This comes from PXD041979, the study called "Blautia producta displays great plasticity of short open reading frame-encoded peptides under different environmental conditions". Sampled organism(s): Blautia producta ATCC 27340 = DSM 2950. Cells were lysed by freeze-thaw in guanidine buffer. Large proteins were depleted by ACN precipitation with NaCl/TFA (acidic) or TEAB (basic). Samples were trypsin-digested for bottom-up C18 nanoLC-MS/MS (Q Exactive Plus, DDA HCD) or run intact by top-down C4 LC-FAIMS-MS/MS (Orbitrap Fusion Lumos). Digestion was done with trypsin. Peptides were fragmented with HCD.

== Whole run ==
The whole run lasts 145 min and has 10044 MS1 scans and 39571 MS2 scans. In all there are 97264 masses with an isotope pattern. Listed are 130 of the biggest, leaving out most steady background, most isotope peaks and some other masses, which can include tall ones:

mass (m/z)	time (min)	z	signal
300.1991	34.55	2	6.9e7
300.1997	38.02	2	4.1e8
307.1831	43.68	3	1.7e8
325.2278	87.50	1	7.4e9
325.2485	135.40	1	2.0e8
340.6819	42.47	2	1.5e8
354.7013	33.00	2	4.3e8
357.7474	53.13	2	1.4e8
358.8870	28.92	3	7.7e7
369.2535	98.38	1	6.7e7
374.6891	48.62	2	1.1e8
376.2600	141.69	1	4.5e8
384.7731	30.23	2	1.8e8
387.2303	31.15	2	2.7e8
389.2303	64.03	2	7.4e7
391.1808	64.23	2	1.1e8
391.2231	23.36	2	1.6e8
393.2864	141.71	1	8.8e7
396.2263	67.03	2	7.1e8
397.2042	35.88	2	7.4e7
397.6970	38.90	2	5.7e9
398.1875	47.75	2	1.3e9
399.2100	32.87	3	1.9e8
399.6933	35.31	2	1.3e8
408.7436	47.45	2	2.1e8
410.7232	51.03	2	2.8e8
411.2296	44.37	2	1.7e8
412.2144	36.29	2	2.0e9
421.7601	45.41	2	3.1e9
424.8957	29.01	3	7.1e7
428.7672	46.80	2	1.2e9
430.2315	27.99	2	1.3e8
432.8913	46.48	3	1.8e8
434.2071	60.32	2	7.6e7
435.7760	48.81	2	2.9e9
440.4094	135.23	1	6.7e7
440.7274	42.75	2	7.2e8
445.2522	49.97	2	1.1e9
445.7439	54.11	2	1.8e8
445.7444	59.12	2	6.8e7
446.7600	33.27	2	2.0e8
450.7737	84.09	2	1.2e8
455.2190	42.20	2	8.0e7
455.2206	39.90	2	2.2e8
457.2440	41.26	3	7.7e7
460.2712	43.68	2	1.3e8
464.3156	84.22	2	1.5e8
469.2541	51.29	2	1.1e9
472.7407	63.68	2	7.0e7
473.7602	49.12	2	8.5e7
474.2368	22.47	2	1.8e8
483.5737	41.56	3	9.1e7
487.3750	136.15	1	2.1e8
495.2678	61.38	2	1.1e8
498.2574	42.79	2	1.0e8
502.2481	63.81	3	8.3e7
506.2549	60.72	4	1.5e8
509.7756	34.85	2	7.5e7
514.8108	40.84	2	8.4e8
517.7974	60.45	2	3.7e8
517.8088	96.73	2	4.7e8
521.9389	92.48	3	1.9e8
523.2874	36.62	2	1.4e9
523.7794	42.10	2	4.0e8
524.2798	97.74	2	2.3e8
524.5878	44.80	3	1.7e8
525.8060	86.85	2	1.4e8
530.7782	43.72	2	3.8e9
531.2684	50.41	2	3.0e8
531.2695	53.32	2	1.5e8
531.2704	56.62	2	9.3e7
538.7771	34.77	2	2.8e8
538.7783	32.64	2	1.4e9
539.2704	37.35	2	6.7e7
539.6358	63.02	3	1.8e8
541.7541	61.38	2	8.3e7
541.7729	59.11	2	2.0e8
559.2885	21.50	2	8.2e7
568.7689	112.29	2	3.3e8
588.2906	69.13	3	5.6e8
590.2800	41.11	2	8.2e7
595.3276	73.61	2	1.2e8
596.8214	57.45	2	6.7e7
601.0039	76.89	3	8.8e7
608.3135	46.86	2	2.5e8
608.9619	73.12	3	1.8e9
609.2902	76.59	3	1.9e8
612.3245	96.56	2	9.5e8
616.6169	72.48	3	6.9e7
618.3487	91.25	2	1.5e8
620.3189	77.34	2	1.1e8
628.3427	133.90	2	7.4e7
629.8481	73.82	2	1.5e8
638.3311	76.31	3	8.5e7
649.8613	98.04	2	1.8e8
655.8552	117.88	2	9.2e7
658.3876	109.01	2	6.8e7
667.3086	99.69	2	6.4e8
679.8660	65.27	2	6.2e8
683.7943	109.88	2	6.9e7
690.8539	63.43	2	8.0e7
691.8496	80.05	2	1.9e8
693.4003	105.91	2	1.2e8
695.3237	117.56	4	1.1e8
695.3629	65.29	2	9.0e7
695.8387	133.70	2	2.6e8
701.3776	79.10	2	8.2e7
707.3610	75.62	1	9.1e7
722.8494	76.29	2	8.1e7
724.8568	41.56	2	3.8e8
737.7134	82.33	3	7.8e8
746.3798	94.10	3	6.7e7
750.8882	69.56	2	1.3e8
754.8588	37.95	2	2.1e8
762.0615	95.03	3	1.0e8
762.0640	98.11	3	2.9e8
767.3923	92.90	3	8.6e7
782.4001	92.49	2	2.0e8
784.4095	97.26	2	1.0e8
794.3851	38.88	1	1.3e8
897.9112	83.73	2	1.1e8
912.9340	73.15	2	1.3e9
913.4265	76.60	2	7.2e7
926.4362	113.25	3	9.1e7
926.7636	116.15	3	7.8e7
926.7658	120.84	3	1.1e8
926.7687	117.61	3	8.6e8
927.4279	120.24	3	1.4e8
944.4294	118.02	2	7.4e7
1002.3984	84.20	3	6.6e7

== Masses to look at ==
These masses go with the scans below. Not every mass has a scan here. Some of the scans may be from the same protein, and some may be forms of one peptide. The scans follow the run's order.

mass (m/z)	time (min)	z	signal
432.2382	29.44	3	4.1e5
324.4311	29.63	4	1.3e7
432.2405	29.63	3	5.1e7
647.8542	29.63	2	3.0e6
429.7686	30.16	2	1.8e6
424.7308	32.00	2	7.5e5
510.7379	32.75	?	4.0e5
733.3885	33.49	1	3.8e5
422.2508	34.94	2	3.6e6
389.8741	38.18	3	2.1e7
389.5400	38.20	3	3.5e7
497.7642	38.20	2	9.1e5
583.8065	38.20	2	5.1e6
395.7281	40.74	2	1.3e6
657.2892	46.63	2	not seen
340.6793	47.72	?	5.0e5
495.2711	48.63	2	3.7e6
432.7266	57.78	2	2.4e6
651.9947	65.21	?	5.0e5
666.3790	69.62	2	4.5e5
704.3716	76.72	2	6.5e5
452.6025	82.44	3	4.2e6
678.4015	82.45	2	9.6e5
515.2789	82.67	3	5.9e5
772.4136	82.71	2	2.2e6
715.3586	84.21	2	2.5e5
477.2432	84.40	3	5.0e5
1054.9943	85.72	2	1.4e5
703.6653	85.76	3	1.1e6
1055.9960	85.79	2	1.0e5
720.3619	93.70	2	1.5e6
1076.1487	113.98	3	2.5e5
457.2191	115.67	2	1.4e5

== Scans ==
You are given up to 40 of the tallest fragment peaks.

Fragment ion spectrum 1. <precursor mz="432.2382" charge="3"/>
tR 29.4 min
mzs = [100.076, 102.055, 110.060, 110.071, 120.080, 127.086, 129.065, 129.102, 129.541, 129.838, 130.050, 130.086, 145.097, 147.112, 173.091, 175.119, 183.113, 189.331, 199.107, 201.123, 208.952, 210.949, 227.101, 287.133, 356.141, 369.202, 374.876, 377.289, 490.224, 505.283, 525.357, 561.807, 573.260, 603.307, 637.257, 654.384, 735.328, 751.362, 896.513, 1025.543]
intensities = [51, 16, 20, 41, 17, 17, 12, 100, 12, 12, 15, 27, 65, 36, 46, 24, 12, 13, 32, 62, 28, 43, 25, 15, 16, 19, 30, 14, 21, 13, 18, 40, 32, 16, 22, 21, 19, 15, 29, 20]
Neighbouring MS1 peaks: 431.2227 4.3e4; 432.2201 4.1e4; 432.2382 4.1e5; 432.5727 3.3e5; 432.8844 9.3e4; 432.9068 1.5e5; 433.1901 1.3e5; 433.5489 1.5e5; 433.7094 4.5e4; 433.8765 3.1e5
Candidate: ATPEEIEHLKK (confidence 99%)
Protein: Uncharacterized protein (GXM18_15025, A0ABX6J999)
Peaks accounted for: 102.055 Imm-E | 110.071 Imm-H | 129.102 y1-H2O | 130.086 y1-NH3 | 145.097 a2 | 147.112 y1 | 173.091 b2 | 356.141 int(PEE) | 374.876 y9 3+ | 525.357 y4 | 561.807 y9 2+ | 654.384 y5 | 735.328 int(PEEIEH) | 896.513 y7 | 1025.543 y8

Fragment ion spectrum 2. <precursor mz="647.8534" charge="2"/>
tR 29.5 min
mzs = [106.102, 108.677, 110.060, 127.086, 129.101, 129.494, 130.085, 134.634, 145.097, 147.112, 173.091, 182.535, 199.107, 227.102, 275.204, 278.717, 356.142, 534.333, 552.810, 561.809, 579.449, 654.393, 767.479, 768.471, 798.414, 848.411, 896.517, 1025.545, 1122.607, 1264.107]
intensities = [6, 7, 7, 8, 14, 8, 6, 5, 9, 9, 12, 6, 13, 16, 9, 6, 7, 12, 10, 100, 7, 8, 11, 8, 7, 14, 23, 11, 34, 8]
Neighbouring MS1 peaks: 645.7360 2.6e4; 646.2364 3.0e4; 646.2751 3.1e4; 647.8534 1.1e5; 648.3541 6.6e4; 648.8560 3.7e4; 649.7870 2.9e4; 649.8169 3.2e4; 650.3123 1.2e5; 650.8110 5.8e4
The same neutral mass as scan 1, at another charge and at about the same time. The peaks in common include scan 1's b2, y1, y5, y7, y8 and y9 2+.
Candidate: ATPEEIEHLKK (confidence 99%)
Protein: Uncharacterized protein (GXM18_15025, A0ABX6J999)
Peaks accounted for: 129.101 y1-H2O | 130.085 y1-NH3 | 145.097 a2 | 147.112 y1 | 173.091 b2 | 199.107 int(TP) | 227.102 int(PE) | 275.204 y2 | 356.142 int(PEE) | 552.810 y9-H2O 2+ | 561.809 y9 2+ | 654.393 y5 | 767.479 y6 | 896.517 y7 | 1025.545 y8 | 1122.607 y9

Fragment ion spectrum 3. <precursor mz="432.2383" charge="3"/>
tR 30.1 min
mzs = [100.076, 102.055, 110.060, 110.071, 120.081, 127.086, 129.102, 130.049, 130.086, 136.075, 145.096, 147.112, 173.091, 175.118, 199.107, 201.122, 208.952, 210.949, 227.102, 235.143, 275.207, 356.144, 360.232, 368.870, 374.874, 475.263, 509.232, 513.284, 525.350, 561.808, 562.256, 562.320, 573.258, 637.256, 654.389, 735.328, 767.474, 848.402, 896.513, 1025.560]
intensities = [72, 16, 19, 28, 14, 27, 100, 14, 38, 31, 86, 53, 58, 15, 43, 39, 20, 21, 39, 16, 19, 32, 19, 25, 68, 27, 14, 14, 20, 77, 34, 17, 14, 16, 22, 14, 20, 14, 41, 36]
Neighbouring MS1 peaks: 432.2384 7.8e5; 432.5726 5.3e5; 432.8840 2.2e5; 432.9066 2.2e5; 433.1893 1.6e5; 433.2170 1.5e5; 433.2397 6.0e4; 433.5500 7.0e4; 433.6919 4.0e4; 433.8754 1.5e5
Same precursor as scan 1. Recurring here: that scan's b2, y1, y4, y5, y7, y8, y9 2+ and y9 3+.
Candidate: ATPEEIEHLKK (confidence 99%)
Protein: Uncharacterized protein (GXM18_15025, A0ABX6J999)
Peaks accounted for: 102.055 Imm-E | 110.071 Imm-H | 129.102 y1-H2O | 130.086 y1-NH3 | 145.096 a2 | 147.112 y1 | 173.091 b2 | 275.207 y2 | 356.144 int(PEE) | 374.874 y9 3+ | 509.232 int(EIEH) | 513.284 y8 2+ | 525.350 y4 | 561.808 y9 2+ | 654.389 y5 | 735.328 int(PEEIEH) | 767.474 y6 | 896.513 y7 | 1025.560 y8

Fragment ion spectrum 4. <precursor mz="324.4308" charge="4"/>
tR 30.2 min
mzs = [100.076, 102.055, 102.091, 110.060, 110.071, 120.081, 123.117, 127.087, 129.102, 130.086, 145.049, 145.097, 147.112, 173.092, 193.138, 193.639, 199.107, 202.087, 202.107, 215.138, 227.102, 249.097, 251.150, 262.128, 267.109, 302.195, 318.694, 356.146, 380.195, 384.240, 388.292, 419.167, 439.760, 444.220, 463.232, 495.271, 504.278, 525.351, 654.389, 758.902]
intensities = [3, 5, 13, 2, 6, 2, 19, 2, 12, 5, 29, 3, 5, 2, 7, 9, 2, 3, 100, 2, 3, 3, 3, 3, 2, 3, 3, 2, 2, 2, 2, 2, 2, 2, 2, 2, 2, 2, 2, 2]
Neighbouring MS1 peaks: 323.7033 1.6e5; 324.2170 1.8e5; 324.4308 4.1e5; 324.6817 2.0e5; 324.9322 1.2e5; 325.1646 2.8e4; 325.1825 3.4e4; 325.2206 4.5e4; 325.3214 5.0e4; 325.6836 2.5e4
The same neutral mass as scan 3, at another charge and at about the same time. Shared peaks include scan 3's b2, y1, y4 and y5.
Candidate: ATPEEIEHLKK (confidence 90%)
Protein: Uncharacterized protein (GXM18_15025, A0ABX6J999)
Peaks accounted for: 102.055 Imm-E | 110.071 Imm-H | 129.102 y1-H2O | 130.086 y1-NH3 | 145.097 a2 | 147.112 y1 | 173.092 b2 | 318.694 y5-H2O 2+ | 384.240 y6 2+ | 388.292 y3 | 439.760 y7-H2O 2+ | 504.278 y8-H2O 2+ | 525.351 y4 | 654.389 y5

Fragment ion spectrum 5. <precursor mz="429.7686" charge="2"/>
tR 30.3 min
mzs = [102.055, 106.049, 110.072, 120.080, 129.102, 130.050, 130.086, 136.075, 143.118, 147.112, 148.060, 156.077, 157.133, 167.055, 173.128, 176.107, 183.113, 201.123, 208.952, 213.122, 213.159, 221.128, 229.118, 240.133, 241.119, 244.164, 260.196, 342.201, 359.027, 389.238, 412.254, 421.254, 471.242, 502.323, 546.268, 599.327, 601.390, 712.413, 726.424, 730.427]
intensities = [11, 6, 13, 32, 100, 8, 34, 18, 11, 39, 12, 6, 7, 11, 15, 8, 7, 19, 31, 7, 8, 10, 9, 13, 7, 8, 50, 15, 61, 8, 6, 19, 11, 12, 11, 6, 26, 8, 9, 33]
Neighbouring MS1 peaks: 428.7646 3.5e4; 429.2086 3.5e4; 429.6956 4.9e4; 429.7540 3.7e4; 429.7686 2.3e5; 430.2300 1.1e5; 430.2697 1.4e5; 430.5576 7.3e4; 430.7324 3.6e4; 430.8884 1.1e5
Candidate: KEVIELK (confidence 99%)
Protein: Small ribosomal subunit protein uS2 (rpsB, A0ABX6J8U9)
Peaks accounted for: 102.055 Imm-E | 129.102 y1-H2O | 130.086 y1-NH3 | 147.112 y1 | 240.133 b2-H2O | 241.119 b2-NH3 | 260.196 y2 | 342.201 int(EVI) | 389.238 y3 | 421.254 p-NH3 2+ | 471.242 int(EVIE) | 502.323 y4 | 601.390 y5 | 730.427 y6

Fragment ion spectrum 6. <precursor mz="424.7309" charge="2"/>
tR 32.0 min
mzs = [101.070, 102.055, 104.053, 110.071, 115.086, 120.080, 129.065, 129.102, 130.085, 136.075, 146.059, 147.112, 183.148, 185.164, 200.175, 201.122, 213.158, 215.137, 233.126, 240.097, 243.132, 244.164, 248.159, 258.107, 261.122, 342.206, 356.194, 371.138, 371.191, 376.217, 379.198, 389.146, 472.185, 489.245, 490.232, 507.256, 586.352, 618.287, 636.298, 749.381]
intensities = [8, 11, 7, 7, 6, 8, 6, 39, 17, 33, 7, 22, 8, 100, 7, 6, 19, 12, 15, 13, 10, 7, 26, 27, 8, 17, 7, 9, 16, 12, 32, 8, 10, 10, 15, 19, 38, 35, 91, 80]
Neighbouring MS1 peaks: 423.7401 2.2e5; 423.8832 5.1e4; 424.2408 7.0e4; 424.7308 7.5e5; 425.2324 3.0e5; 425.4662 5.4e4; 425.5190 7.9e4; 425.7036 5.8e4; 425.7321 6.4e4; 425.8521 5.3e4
Candidate: VLEQMTK (confidence 99%)
Protein: Probable transaldolase (fsa, A0ABX6JAT6)
Peaks accounted for: 101.070 Imm-Q | 102.055 Imm-E | 104.053 Imm-M | 129.102 y1-H2O | 130.085 y1-NH3 | 147.112 y1 | 185.164 a2 | 213.158 b2 | 215.137 int(LE-CO) | 240.097 int(EQ-H2O) | 243.132 int(LE) | 248.159 y2 | 258.107 int(EQ) | 371.138 int(EQM-H2O) | 371.191 int(LEQ) | 379.198 y3 | 389.146 int(EQM) | 489.245 y4-H2O | 490.232 y4-NH3 | 507.256 y4 | 618.287 y5-H2O | 636.298 y5 | 749.381 y6

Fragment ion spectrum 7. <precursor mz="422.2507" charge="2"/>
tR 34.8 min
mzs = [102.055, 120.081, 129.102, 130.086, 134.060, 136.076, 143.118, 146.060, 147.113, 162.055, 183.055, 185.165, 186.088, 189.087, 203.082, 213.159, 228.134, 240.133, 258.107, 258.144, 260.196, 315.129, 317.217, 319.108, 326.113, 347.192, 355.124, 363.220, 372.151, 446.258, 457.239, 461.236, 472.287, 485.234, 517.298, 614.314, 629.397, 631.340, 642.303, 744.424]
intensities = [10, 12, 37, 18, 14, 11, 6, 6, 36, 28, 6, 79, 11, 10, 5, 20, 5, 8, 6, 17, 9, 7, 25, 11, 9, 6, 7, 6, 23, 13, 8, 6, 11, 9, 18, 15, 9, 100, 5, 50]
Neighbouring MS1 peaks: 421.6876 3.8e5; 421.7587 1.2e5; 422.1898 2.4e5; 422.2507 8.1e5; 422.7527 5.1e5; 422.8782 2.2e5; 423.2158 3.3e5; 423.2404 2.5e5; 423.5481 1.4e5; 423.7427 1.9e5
Candidate: VLNAEGIK (confidence 99%)
Protein: Probable transaldolase (fsa, A0ABX6JAT6)
Peaks accounted for: 102.055 Imm-E | 129.102 y1-H2O | 130.086 y1-NH3 | 147.113 y1 | 185.165 a2 | 186.088 int(NA) | 213.159 b2 | 228.134 int(LN) | 258.107 int(AEG) | 260.196 y2 | 315.129 int(NAE) | 317.217 y3 | 372.151 int(NAEG) | 446.258 y4 | 517.298 y5 | 614.314 y6-NH3 | 631.340 y6 | 744.424 y7

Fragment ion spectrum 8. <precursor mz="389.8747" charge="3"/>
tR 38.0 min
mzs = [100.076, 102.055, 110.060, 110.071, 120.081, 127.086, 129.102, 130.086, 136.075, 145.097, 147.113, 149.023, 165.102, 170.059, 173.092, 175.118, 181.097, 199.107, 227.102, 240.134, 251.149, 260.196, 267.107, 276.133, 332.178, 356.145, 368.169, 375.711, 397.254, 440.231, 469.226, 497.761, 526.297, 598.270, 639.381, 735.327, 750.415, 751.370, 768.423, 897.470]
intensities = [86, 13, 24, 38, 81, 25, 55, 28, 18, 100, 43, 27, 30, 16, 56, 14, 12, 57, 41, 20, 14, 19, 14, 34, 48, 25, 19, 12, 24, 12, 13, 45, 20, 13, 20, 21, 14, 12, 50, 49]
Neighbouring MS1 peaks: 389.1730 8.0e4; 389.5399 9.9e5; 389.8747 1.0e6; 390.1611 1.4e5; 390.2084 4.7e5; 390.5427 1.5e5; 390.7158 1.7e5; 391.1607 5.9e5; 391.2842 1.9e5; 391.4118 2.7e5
Candidate: ATPEEIEHLK as its M+1 isotope (confidence 99%)
Protein: Uncharacterized protein (GXM18_15025, A0ABX6J999)
Peaks accounted for: 102.055 Imm-E | 110.071 Imm-H | 129.102 y1-H2O | 130.086 y1-NH3 | 145.097 a2 | 147.113 y1 | 173.092 b2 | 181.097 int(TP-H2O) | 199.107 int(TP) | 227.102 int(PE) | 251.149 int(HL) | 260.196 y2 | 267.107 int(EH) | 332.178 y8 3+ | 356.145 int(PEE) | 375.711 y6-H2O 2+ | 397.254 y3 | 440.231 y7-H2O 2+ | 469.226 int(PEEI) | 497.761 y8 2+ | 526.297 y4 | 598.270 int(PEEIE) | 639.381 y5 | 735.327 int(PEEIEH) | 750.415 y6-H2O | 768.423 y6 | 897.470 y7

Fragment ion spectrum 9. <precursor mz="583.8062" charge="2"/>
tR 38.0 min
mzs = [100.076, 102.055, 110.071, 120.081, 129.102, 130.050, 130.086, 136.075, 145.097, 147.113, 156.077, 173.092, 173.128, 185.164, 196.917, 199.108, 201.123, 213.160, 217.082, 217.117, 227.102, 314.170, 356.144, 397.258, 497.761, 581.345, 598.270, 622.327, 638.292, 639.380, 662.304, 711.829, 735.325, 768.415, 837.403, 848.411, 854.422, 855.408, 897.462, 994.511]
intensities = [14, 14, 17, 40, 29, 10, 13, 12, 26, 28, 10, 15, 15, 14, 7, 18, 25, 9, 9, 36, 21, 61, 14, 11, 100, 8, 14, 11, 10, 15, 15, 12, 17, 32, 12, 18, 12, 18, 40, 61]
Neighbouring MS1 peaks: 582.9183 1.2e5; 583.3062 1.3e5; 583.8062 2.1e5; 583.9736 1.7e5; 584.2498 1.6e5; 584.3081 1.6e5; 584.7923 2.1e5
Compared with scan 2, this peptide measures about 128.09 Da lighter. Shared peaks include that scan's b2 and y1. Moved by the same mass, divided by the ion's charge: scan 2's y6 to 639.380 (y5 here), y7 to 768.415 (y6 here), y8 to 897.462 (y7 here), y9 to 994.511 (y8 here), y9 2+ to 497.761 (y8 2+ here).
Candidate: ATPEEIEHLK (confidence 98%)
Protein: Uncharacterized protein (GXM18_15025, A0ABX6J999)
Peaks accounted for: 102.055 Imm-E | 110.071 Imm-H | 129.102 y1-H2O | 130.086 y1-NH3 | 145.097 a2 | 147.113 y1 | 173.092 b2 | 199.108 int(TP) | 227.102 int(PE) | 356.144 int(PEE) | 397.258 y3 | 497.761 y8 2+ | 598.270 int(PEEIE) | 639.380 y5 | 735.325 int(PEEIEH) | 768.415 y6 | 897.462 y7 | 994.511 y8

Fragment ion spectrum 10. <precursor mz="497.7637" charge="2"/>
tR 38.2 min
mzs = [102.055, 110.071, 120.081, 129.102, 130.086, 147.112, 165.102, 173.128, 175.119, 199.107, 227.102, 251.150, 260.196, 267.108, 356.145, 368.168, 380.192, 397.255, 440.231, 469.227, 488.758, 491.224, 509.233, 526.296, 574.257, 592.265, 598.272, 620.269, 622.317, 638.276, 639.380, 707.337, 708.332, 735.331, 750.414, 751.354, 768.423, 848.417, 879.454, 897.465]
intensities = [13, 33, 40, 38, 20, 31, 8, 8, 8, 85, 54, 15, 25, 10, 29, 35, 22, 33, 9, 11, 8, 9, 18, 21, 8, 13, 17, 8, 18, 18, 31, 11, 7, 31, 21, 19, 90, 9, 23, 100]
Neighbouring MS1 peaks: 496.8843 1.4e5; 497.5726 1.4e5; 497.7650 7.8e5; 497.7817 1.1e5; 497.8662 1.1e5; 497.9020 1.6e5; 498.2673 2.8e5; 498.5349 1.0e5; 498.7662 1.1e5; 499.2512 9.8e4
Relative to scan 9, this peptide measures about 172.09 Da lighter. The two peak together, so the shorter may have broken off the longer in the ion source. Recurring here: that scan's y1, y3, y5, y6 and y7.
Candidate: PEEIEHLK (confidence 99%)
Protein: Uncharacterized protein (GXM18_15025, A0ABX6J999)
Peaks accounted for: 102.055 Imm-E | 110.071 Imm-H | 129.102 y1-H2O | 130.086 y1-NH3 | 147.112 y1 | 199.107 a2 | 227.102 b2 | 251.150 int(HL) | 260.196 y2 | 267.108 int(EH) | 356.145 b3 | 368.168 b6 2+ | 380.192 int(IEH) | 397.255 y3 | 440.231 y7-H2O 2+ | 469.227 b4 | 488.758 p-H2O 2+ | 509.233 int(EIEH) | 526.296 y4 | 598.272 b5 | 639.380 y5 | 707.337 a6 | 735.331 b6 | 750.414 y6-H2O | 768.423 y6 | 848.417 b7 | 879.454 y7-H2O | 897.465 y7

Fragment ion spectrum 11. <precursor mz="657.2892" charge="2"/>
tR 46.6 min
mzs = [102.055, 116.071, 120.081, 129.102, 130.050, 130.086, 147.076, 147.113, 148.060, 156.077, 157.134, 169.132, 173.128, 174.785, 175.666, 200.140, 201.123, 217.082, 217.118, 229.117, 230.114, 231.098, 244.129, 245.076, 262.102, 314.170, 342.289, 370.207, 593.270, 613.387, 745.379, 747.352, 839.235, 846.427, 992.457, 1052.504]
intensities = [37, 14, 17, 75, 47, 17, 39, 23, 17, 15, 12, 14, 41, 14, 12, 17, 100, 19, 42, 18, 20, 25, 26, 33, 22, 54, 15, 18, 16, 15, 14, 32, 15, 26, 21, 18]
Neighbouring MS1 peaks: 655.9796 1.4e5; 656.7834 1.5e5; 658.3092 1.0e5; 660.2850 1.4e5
Candidate: unassigned

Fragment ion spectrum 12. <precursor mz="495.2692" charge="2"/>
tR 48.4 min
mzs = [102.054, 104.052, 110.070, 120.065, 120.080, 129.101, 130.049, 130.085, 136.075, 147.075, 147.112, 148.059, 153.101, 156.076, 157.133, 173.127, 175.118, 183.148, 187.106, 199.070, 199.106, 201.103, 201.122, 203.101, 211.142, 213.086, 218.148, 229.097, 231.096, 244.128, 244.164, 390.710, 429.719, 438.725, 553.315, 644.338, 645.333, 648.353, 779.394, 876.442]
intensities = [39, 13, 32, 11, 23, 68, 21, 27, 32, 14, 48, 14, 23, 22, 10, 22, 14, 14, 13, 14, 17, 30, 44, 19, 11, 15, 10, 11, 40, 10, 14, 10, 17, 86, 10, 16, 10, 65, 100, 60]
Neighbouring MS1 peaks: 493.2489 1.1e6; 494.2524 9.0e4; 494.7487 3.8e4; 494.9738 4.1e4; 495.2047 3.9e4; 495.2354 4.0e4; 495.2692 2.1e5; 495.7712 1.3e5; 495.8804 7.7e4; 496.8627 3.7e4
Candidate: IPMTTEGLK (confidence 95%)
Protein: Probable transaldolase (fsa, A0ABX6JAT6)
Peaks accounted for: 102.054 Imm-E | 104.052 Imm-M | 129.101 y1-H2O | 130.085 y1-NH3 | 147.112 y1 | 183.148 a2 | 201.103 int(PM-CO) | 203.101 int(TT) | 211.142 b2 | 213.086 int(TE-H2O) | 229.097 int(PM) | 231.096 int(TE) | 429.719 y8-H2O 2+ | 438.725 y8 2+ | 648.353 y6 | 779.394 y7 | 876.442 y8

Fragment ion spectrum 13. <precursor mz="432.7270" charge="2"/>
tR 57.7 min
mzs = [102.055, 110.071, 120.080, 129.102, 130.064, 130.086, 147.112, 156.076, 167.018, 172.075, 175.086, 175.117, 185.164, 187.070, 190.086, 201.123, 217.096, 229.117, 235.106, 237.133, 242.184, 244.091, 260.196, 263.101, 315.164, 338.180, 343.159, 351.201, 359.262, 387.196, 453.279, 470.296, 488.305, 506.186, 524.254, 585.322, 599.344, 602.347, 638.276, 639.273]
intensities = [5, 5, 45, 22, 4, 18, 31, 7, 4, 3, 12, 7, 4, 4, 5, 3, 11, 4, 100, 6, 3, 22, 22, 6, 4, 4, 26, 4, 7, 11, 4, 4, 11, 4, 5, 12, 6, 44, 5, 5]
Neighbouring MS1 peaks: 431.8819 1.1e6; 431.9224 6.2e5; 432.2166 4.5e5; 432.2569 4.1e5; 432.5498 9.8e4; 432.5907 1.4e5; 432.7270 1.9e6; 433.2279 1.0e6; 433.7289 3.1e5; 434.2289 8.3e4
Candidate: DFNEVIK (confidence 99%)
Protein: Probable transaldolase (fsa, A0ABX6JAT6)
Peaks accounted for: 102.055 Imm-E | 120.080 Imm-F | 129.102 y1-H2O | 130.086 y1-NH3 | 147.112 y1 | 201.123 int(EV-CO) | 229.117 int(EV) | 235.106 a2 | 242.184 y2-H2O | 244.091 int(NE) | 260.196 y2 | 263.101 b2 | 343.159 int(NEV) | 359.262 y3 | 470.296 y4-H2O | 488.305 y4 | 506.186 b4 | 585.322 y5-NH3 | 602.347 y5

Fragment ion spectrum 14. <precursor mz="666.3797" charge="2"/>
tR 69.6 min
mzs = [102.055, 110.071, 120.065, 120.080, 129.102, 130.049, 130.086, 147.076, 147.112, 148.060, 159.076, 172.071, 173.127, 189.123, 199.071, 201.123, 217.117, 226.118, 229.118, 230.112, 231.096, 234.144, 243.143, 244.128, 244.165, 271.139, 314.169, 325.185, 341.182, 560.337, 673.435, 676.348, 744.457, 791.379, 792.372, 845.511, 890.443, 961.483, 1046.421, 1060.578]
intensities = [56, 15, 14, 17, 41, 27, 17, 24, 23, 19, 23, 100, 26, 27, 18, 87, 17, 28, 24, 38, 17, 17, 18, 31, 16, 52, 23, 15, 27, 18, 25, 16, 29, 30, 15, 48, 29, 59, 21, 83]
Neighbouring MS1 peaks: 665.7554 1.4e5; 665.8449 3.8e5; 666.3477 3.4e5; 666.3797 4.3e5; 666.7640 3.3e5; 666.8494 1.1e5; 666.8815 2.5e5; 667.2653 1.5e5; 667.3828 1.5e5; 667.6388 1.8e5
Candidate: TGISQTALSNIVK (confidence 99%)
Protein: Helix-turn-helix domain-containing protein (GXM18_17390, A0ABX6JAQ1)
Peaks accounted for: 129.102 y1-H2O | 130.086 y1-NH3 | 147.112 y1 | 159.076 b2 | 244.165 a3 | 341.182 b4-H2O | 560.337 y5 | 744.457 y7 | 845.511 y8
Apparently also in the isolation window: GNVVAVDVDDISK [z=2] - 172.071 b2 | 234.144 y2 | 271.139 b3 | 676.348 y6 | 791.379 y7 | 890.443 y8 | 961.483 y9

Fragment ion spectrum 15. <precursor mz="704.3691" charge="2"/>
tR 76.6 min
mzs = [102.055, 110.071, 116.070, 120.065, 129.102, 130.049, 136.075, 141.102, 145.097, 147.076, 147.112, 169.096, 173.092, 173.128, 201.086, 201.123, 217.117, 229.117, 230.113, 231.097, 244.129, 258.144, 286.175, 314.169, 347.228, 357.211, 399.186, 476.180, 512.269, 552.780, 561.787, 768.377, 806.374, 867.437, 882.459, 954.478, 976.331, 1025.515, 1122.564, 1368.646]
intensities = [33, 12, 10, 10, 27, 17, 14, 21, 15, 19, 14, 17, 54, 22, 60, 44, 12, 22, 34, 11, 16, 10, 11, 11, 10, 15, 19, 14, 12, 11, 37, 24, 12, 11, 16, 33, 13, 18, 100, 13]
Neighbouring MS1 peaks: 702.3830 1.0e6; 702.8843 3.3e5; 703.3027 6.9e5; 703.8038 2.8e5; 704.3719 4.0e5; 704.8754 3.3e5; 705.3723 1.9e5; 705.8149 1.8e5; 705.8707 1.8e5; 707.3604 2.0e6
Candidate: TAIPASVYESLEK (confidence 99%)
Protein: YlxR family protein (GXM18_08435, A0ABX6J625)
Peaks accounted for: 102.055 Imm-E | 129.102 y1-H2O | 136.075 Imm-Y | 141.102 int(PA-CO) | 145.097 a2 | 147.112 y1 | 169.096 int(PA) | 173.092 b2 | 173.128 int(SL-CO) | 201.123 int(SL) | 258.144 y2-H2O | 286.175 b3 | 552.780 y10-H2O 2+ | 561.787 y10 2+ | 768.377 y6 | 867.437 y7 | 954.478 y8 | 1025.515 y9 | 1122.564 y10

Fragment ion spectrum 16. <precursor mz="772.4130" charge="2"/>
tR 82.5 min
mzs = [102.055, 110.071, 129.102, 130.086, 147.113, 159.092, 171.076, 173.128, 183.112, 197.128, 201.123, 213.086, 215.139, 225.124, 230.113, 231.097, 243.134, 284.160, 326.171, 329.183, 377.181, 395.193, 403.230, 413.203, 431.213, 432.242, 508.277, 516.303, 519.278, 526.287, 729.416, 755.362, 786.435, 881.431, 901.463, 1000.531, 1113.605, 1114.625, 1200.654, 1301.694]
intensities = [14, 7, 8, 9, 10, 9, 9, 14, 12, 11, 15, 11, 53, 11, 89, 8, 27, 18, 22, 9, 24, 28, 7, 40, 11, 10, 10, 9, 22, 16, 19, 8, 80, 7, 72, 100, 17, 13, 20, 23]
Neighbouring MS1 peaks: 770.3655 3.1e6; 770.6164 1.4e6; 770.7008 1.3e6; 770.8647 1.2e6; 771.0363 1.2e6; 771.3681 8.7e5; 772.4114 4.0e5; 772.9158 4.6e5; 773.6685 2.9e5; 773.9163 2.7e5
Candidate: EITSIVDGPISGEVK (confidence 99%)
Protein: Probable transaldolase (fsa, A0ABX6JAT6)
Peaks accounted for: 102.055 a1 | 129.102 y1-H2O | 130.086 y1-NH3 | 147.113 y1 | 173.128 int(SI-CO) | 183.112 int(SI-H2O) | 201.123 int(SI) | 215.139 a2 | 225.124 b2-H2O | 243.134 b2 | 326.171 b3-H2O | 413.203 b4-H2O | 431.213 b4 | 432.242 y4 | 519.278 y5 | 526.287 b5-H2O | 729.416 y7 | 786.435 y8 | 901.463 y9 | 1000.531 y10 | 1113.605 y11 | 1200.654 y12 | 1301.694 y13

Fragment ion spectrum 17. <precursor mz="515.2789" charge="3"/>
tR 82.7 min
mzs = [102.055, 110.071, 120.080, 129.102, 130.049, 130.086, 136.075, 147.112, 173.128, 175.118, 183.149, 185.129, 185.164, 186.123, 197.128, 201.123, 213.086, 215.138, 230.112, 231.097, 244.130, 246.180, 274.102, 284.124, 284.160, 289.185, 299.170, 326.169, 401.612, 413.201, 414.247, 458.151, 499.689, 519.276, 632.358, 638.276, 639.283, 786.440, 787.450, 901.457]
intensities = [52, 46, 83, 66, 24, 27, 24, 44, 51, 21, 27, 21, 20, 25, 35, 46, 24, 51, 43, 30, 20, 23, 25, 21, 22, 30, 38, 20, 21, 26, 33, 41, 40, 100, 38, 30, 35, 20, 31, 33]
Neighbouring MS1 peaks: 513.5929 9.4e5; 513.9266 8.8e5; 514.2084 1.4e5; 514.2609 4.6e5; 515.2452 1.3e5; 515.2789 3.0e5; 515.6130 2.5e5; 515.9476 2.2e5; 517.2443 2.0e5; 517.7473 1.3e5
The same neutral mass as scan 16, at another charge and at about the same time. Shared peaks include scan 16's y1, y5, y8 and y9.
Candidate: EITSIVDGPISGEVK (confidence 85%)
Protein: Probable transaldolase (fsa, A0ABX6JAT6)
Peaks accounted for: 102.055 a1 | 129.102 y1-H2O | 130.086 y1-NH3 | 147.112 y1 | 215.138 a2 | 246.180 y2 | 274.102 int(SGE) | 326.169 b3-H2O | 413.201 b4-H2O | 519.276 y5 | 632.358 y6 | 786.440 y8 | 901.457 y9

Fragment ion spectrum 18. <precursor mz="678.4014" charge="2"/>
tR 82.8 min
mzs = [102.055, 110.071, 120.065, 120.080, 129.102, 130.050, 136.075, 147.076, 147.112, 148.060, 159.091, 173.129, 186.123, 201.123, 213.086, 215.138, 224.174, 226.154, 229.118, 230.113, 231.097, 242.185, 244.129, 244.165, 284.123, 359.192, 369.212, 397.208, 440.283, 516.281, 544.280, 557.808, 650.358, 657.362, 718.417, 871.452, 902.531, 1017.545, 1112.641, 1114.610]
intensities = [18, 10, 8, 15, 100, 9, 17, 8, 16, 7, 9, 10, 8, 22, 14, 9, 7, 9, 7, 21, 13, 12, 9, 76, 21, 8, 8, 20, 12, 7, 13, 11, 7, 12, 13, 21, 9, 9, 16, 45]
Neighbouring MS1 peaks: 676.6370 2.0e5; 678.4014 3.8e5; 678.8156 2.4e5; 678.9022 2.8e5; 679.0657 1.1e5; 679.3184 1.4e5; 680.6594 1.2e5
Candidate: KLPDAIFIVDPK (confidence 99%)
Protein: Small ribosomal subunit protein uS2 (rpsB, A0ABX6J8U9)
Peaks accounted for: 120.080 Imm-F | 129.102 y1-H2O | 147.112 y1 | 224.174 b2-H2O | 226.154 y2-H2O | 242.185 b2 | 244.165 y2 | 284.123 int(PDA) | 359.192 y3 | 397.208 int(LPDA) | 557.808 y10 2+ | 657.362 int(PDAIFI) | 718.417 y6 | 902.531 y8 | 1114.610 y10

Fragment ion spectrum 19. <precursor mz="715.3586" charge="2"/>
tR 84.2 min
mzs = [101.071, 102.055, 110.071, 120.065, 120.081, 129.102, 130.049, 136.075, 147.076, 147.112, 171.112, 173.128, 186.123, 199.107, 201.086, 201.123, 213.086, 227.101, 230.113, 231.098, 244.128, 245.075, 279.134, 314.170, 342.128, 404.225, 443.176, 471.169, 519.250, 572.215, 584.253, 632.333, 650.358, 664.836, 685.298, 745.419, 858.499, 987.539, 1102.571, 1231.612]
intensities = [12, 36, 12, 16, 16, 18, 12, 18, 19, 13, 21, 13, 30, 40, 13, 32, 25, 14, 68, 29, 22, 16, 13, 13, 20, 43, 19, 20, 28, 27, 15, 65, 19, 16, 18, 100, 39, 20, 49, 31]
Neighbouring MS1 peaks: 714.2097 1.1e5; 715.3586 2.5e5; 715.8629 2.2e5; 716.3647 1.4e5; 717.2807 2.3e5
Candidate: TPEDEIILDATGR (confidence 90%)
Protein: YlxR family protein (GXM18_08435, A0ABX6J625)
Peaks accounted for: 102.055 Imm-E | 171.112 a2 | 199.107 b2 | 227.101 int(PE) | 230.113 int(ATG) | 245.075 int(ED) | 342.128 int(PED) | 404.225 y4 | 443.176 b4 | 471.169 int(PEDE) | 519.250 y5 | 572.215 b5 | 584.253 int(PEDEI) | 632.333 y6 | 664.836 y12 2+ | 685.298 b6 | 745.419 y7 | 858.499 y8 | 987.539 y9 | 1102.571 y10 | 1231.612 y11

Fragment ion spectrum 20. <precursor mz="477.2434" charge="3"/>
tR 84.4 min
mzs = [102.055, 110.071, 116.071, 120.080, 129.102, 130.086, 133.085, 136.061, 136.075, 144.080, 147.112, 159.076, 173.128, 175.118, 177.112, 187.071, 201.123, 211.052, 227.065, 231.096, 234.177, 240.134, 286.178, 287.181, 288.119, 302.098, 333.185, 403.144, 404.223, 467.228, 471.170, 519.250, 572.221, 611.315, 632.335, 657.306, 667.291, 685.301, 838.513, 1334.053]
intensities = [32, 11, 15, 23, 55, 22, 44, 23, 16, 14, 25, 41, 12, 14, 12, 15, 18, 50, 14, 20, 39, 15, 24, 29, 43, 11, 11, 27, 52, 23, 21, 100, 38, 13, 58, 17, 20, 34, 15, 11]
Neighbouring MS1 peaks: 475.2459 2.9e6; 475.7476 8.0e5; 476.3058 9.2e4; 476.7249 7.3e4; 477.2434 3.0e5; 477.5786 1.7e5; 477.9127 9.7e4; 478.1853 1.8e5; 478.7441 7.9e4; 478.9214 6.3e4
Same neutral mass as scan 19, at another charge and at about the same time. The peaks in common include scan 19's b5, b6, y4, y5 and y6.
Candidate: TPEDEIILDATGR (confidence 99%)
Protein: YlxR family protein (GXM18_08435, A0ABX6J625)
Peaks accounted for: 102.055 Imm-E | 175.118 y1 | 288.119 int(DAT) | 333.185 y3 | 404.223 y4 | 471.170 int(PEDE) | 519.250 y5 | 572.221 b5 | 632.335 y6 | 657.306 a6 | 667.291 b6-H2O | 685.301 b6

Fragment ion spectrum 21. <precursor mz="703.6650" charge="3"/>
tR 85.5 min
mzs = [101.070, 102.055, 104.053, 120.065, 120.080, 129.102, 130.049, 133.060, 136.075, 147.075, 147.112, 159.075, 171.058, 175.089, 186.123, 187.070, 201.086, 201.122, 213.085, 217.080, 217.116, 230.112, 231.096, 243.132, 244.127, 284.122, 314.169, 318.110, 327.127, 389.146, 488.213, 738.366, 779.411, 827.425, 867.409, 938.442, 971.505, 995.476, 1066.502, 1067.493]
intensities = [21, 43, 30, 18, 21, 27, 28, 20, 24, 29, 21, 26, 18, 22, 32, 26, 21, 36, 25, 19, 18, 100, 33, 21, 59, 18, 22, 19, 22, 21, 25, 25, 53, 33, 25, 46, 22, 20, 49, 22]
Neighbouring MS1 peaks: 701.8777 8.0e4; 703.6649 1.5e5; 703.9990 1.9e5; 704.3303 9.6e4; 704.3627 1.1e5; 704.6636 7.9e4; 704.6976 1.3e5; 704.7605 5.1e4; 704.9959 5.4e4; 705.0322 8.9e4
Candidate: MADAVIEANQGAAEDSEIFK (confidence 90%)
Protein: Small ribosomal subunit protein uS2 (rpsB, A0ABX6J8U9)
Peaks accounted for: 101.070 Imm-Q | 102.055 Imm-E | 104.053 Imm-M | 120.080 Imm-F | 129.102 y1-H2O | 147.112 y1 | 175.089 a2 | 314.169 int(IEA) | 318.110 b3 | 389.146 b4 | 488.213 b5 | 738.366 y6 | 867.409 y7 | 938.442 y8 | 1066.502 y10

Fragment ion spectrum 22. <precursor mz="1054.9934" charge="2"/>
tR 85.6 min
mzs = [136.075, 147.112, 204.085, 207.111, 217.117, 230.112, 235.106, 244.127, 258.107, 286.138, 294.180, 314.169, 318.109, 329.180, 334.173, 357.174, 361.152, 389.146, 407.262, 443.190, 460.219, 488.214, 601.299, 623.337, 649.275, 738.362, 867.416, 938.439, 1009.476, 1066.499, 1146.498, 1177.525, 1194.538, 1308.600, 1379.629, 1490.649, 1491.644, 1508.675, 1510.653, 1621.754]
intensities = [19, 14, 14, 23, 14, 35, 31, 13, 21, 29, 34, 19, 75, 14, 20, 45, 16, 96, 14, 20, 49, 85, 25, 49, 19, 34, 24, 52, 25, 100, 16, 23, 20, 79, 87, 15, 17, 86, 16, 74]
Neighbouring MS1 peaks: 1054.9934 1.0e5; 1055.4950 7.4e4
The same neutral mass as scan 21, at another charge and at about the same time. The peaks in common include scan 21's b3, b4, b5, y1, y6, y8 and y10.
Candidate: MADAVIEANQGAAEDSEIFK (confidence 99%)
Protein: Small ribosomal subunit protein uS2 (rpsB, A0ABX6J8U9)
Peaks accounted for: 147.112 y1 | 258.107 int(ADA) | 286.138 int(DAV) | 294.180 y2 | 314.169 int(IEA) | 318.109 b3 | 357.174 int(ADAV) | 361.152 a4 | 389.146 b4 | 407.262 y3 | 460.219 a5 | 488.214 b5 | 601.299 b6 | 623.337 y5 | 738.362 y6 | 938.439 y8 | 1009.476 y9 | 1066.499 y10 | 1177.525 y11-NH3 | 1308.600 y12 | 1379.629 y13 | 1491.644 y14-NH3 | 1508.675 y14 | 1621.754 y15

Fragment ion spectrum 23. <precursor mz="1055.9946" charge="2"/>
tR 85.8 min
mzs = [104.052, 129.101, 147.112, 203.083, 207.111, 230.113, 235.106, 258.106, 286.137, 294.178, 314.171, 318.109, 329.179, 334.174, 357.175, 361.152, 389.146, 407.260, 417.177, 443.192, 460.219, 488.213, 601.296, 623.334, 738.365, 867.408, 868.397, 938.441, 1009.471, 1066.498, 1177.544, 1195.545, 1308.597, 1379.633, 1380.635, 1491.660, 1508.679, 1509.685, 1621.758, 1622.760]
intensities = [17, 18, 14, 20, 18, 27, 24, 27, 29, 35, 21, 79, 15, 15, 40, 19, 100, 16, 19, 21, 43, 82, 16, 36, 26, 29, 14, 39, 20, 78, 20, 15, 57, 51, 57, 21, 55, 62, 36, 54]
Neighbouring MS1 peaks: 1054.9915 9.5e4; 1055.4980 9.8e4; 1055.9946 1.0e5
Candidate: MADAVIEANQGAAEDSEIFK as its M+2 isotope (confidence 99%)
Protein: Small ribosomal subunit protein uS2 (rpsB, A0ABX6J8U9)
Peaks accounted for: 104.052 Imm-M | 129.101 y1-H2O | 147.112 y1 | 203.083 b2 | 258.106 int(ADA) | 286.137 int(DAV) | 294.178 y2 | 314.171 int(IEA) | 318.109 b3 | 357.175 int(ADAV) | 361.152 a4 | 389.146 b4 | 407.260 y3 | 460.219 a5 | 488.213 b5 | 601.296 b6 | 623.334 y5 | 738.365 y6 | 867.408 y7 | 938.441 y8 | 1009.471 y9 | 1066.498 y10 | 1308.597 y12 | 1379.633 y13 | 1380.635 y13 isotope | 1491.660 y14-NH3 | 1508.679 y14 | 1509.685 y14 isotope | 1621.758 y15 | 1622.760 y15 isotope

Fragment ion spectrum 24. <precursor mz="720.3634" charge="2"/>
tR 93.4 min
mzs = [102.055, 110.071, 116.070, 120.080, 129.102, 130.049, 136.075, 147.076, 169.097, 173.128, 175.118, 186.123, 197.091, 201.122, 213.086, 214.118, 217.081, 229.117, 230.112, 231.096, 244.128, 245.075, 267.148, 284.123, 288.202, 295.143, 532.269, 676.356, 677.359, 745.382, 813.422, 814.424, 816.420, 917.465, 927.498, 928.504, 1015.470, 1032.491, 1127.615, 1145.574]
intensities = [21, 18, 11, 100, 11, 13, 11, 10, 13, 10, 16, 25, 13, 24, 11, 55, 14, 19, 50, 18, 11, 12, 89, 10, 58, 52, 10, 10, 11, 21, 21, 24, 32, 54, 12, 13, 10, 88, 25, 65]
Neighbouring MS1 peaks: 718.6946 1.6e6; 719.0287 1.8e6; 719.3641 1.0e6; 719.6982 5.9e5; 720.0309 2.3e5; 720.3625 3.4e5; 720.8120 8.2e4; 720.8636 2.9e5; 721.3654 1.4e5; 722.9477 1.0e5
Candidate: FFIDTANVEDIR (confidence 99%)
Protein: Probable transaldolase (fsa, A0ABX6JAT6)
Peaks accounted for: 102.055 Imm-E | 120.080 Imm-F | 175.118 y1 | 186.123 int(NV-CO) | 201.122 int(ID-CO) | 214.118 int(NV) | 217.081 int(DT) | 229.117 int(ID) | 245.075 int(ED) | 267.148 a2 | 288.202 y2 | 295.143 b2 | 532.269 y4 | 745.382 y6 | 816.420 y7 | 917.465 y8 | 1015.470 y9-NH3 | 1032.491 y9 | 1145.574 y10

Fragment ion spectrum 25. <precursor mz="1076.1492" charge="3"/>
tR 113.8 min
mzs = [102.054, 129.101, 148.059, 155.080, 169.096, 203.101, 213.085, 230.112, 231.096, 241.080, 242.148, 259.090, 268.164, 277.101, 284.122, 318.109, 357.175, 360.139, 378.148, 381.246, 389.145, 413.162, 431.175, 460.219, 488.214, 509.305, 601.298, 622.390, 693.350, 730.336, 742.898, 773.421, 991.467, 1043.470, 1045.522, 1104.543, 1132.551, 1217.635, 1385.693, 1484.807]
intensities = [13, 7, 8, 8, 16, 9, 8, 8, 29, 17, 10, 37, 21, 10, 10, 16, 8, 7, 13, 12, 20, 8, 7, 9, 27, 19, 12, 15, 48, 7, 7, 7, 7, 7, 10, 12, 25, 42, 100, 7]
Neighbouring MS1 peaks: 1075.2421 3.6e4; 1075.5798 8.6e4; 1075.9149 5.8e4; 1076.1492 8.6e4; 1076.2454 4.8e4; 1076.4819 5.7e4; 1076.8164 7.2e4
Candidate: MADAVIEANQGAAEDSEIFKEAVEEEATEE as its M+1 isotope (confidence 90%)
Protein: Small ribosomal subunit protein uS2 (rpsB, A0ABX6J8U9)
Peaks accounted for: 102.054 Imm-E | 148.059 y1 | 259.090 y2-H2O | 277.101 y2 | 318.109 b3 | 357.175 int(ADAV) | 360.139 y3-H2O | 378.148 y3 | 389.145 b4 | 431.175 y4-H2O | 460.219 a5 | 488.214 b5 | 601.298 b6 | 730.336 b7 | 1043.470 b10

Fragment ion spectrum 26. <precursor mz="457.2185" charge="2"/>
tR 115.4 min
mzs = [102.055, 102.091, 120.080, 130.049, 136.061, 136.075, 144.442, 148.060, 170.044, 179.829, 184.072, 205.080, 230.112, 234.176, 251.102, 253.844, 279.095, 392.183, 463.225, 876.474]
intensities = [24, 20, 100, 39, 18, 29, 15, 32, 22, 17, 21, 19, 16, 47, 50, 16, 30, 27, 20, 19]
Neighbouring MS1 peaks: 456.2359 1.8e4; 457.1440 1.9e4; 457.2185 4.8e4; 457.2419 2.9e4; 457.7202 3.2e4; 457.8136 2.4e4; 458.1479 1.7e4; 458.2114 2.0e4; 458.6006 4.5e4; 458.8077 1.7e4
Candidate: DYIAVFGE (confidence 85%)
Protein: Probable transaldolase (fsa, A0ABX6JAT6)
Peaks accounted for: 102.055 Imm-E | 120.080 Imm-F | 130.049 y1-H2O | 136.075 Imm-Y | 148.060 y1 | 205.080 y2 | 251.102 a2 | 279.095 b2 | 392.183 b3 | 463.225 b4

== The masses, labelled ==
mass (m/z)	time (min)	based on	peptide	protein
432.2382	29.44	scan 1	ATPEEIEHLKK	Uncharacterized protein (A0ABX6J999)
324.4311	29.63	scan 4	ATPEEIEHLKK	Uncharacterized protein (A0ABX6J999)
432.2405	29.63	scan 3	ATPEEIEHLKK	Uncharacterized protein (A0ABX6J999)
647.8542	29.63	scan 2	ATPEEIEHLKK	Uncharacterized protein (A0ABX6J999)
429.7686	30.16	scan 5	KEVIELK	rpsB
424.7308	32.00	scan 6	VLEQMTK	fsa
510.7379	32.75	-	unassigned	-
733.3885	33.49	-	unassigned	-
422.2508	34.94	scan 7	VLNAEGIK	fsa
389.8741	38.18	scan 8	ATPEEIEHLK as its M+1 isotope	Uncharacterized protein (A0ABX6J999)
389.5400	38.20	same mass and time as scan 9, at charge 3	ATPEEIEHLK	Uncharacterized protein (A0ABX6J999)
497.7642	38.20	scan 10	PEEIEHLK	Uncharacterized protein (A0ABX6J999)
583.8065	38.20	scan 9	ATPEEIEHLK	Uncharacterized protein (A0ABX6J999)
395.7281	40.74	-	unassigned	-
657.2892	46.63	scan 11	unassigned	-
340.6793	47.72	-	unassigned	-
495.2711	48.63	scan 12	IPMTTEGLK	fsa
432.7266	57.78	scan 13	DFNEVIK	fsa
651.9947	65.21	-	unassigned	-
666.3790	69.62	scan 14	TGISQTALSNIVK	Helix-turn-helix domain-containing protein (A0ABX6JAQ1)
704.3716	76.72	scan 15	TAIPASVYESLEK	YlxR family protein (A0ABX6J625)
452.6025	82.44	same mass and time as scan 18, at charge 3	KLPDAIFIVDPK	rpsB
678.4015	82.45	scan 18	KLPDAIFIVDPK	rpsB
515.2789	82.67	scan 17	EITSIVDGPISGEVK	fsa
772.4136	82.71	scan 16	EITSIVDGPISGEVK	fsa
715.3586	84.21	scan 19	TPEDEIILDATGR	YlxR family protein (A0ABX6J625)
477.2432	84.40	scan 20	TPEDEIILDATGR	YlxR family protein (A0ABX6J625)
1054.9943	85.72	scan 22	MADAVIEANQGAAEDSEIFK	rpsB
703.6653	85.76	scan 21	MADAVIEANQGAAEDSEIFK	rpsB
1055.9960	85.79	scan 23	MADAVIEANQGAAEDSEIFK as its M+2 isotope	rpsB
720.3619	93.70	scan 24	FFIDTANVEDIR	fsa
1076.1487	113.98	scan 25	MADAVIEANQGAAEDSEIFKEAVEEEATEE as its M+1 isotope	rpsB
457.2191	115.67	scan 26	DYIAVFGE	fsa

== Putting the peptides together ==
- Scans 1, 2, 3, 4, 8, 9 and 10: 3 peptides of Uncharacterized protein (GXM18_15025, A0ABX6J999). These scans cover residues 31-41 of its 45 residues.
- Scans 5, 18, 21, 22, 23 and 25: 4 peptides of Small ribosomal subunit protein uS2 (rpsB, A0ABX6J8U9). These scans cover residues 132-138, 156-167 and 217-246 of its 246 residues.
- Scans 6, 7, 12, 13, 16, 17, 24 and 26: 7 peptides of Probable transaldolase (fsa, A0ABX6JAT6). These scans cover residues 3-14, 38-59, 86-94, 98-105, 190-196 and 210-217 of its 217 residues.
- Scans 15, 19 and 20: 2 peptides of YlxR family protein (GXM18_08435, A0ABX6J625). These scans cover residues 30-42 and 72-84 of its 92 residues.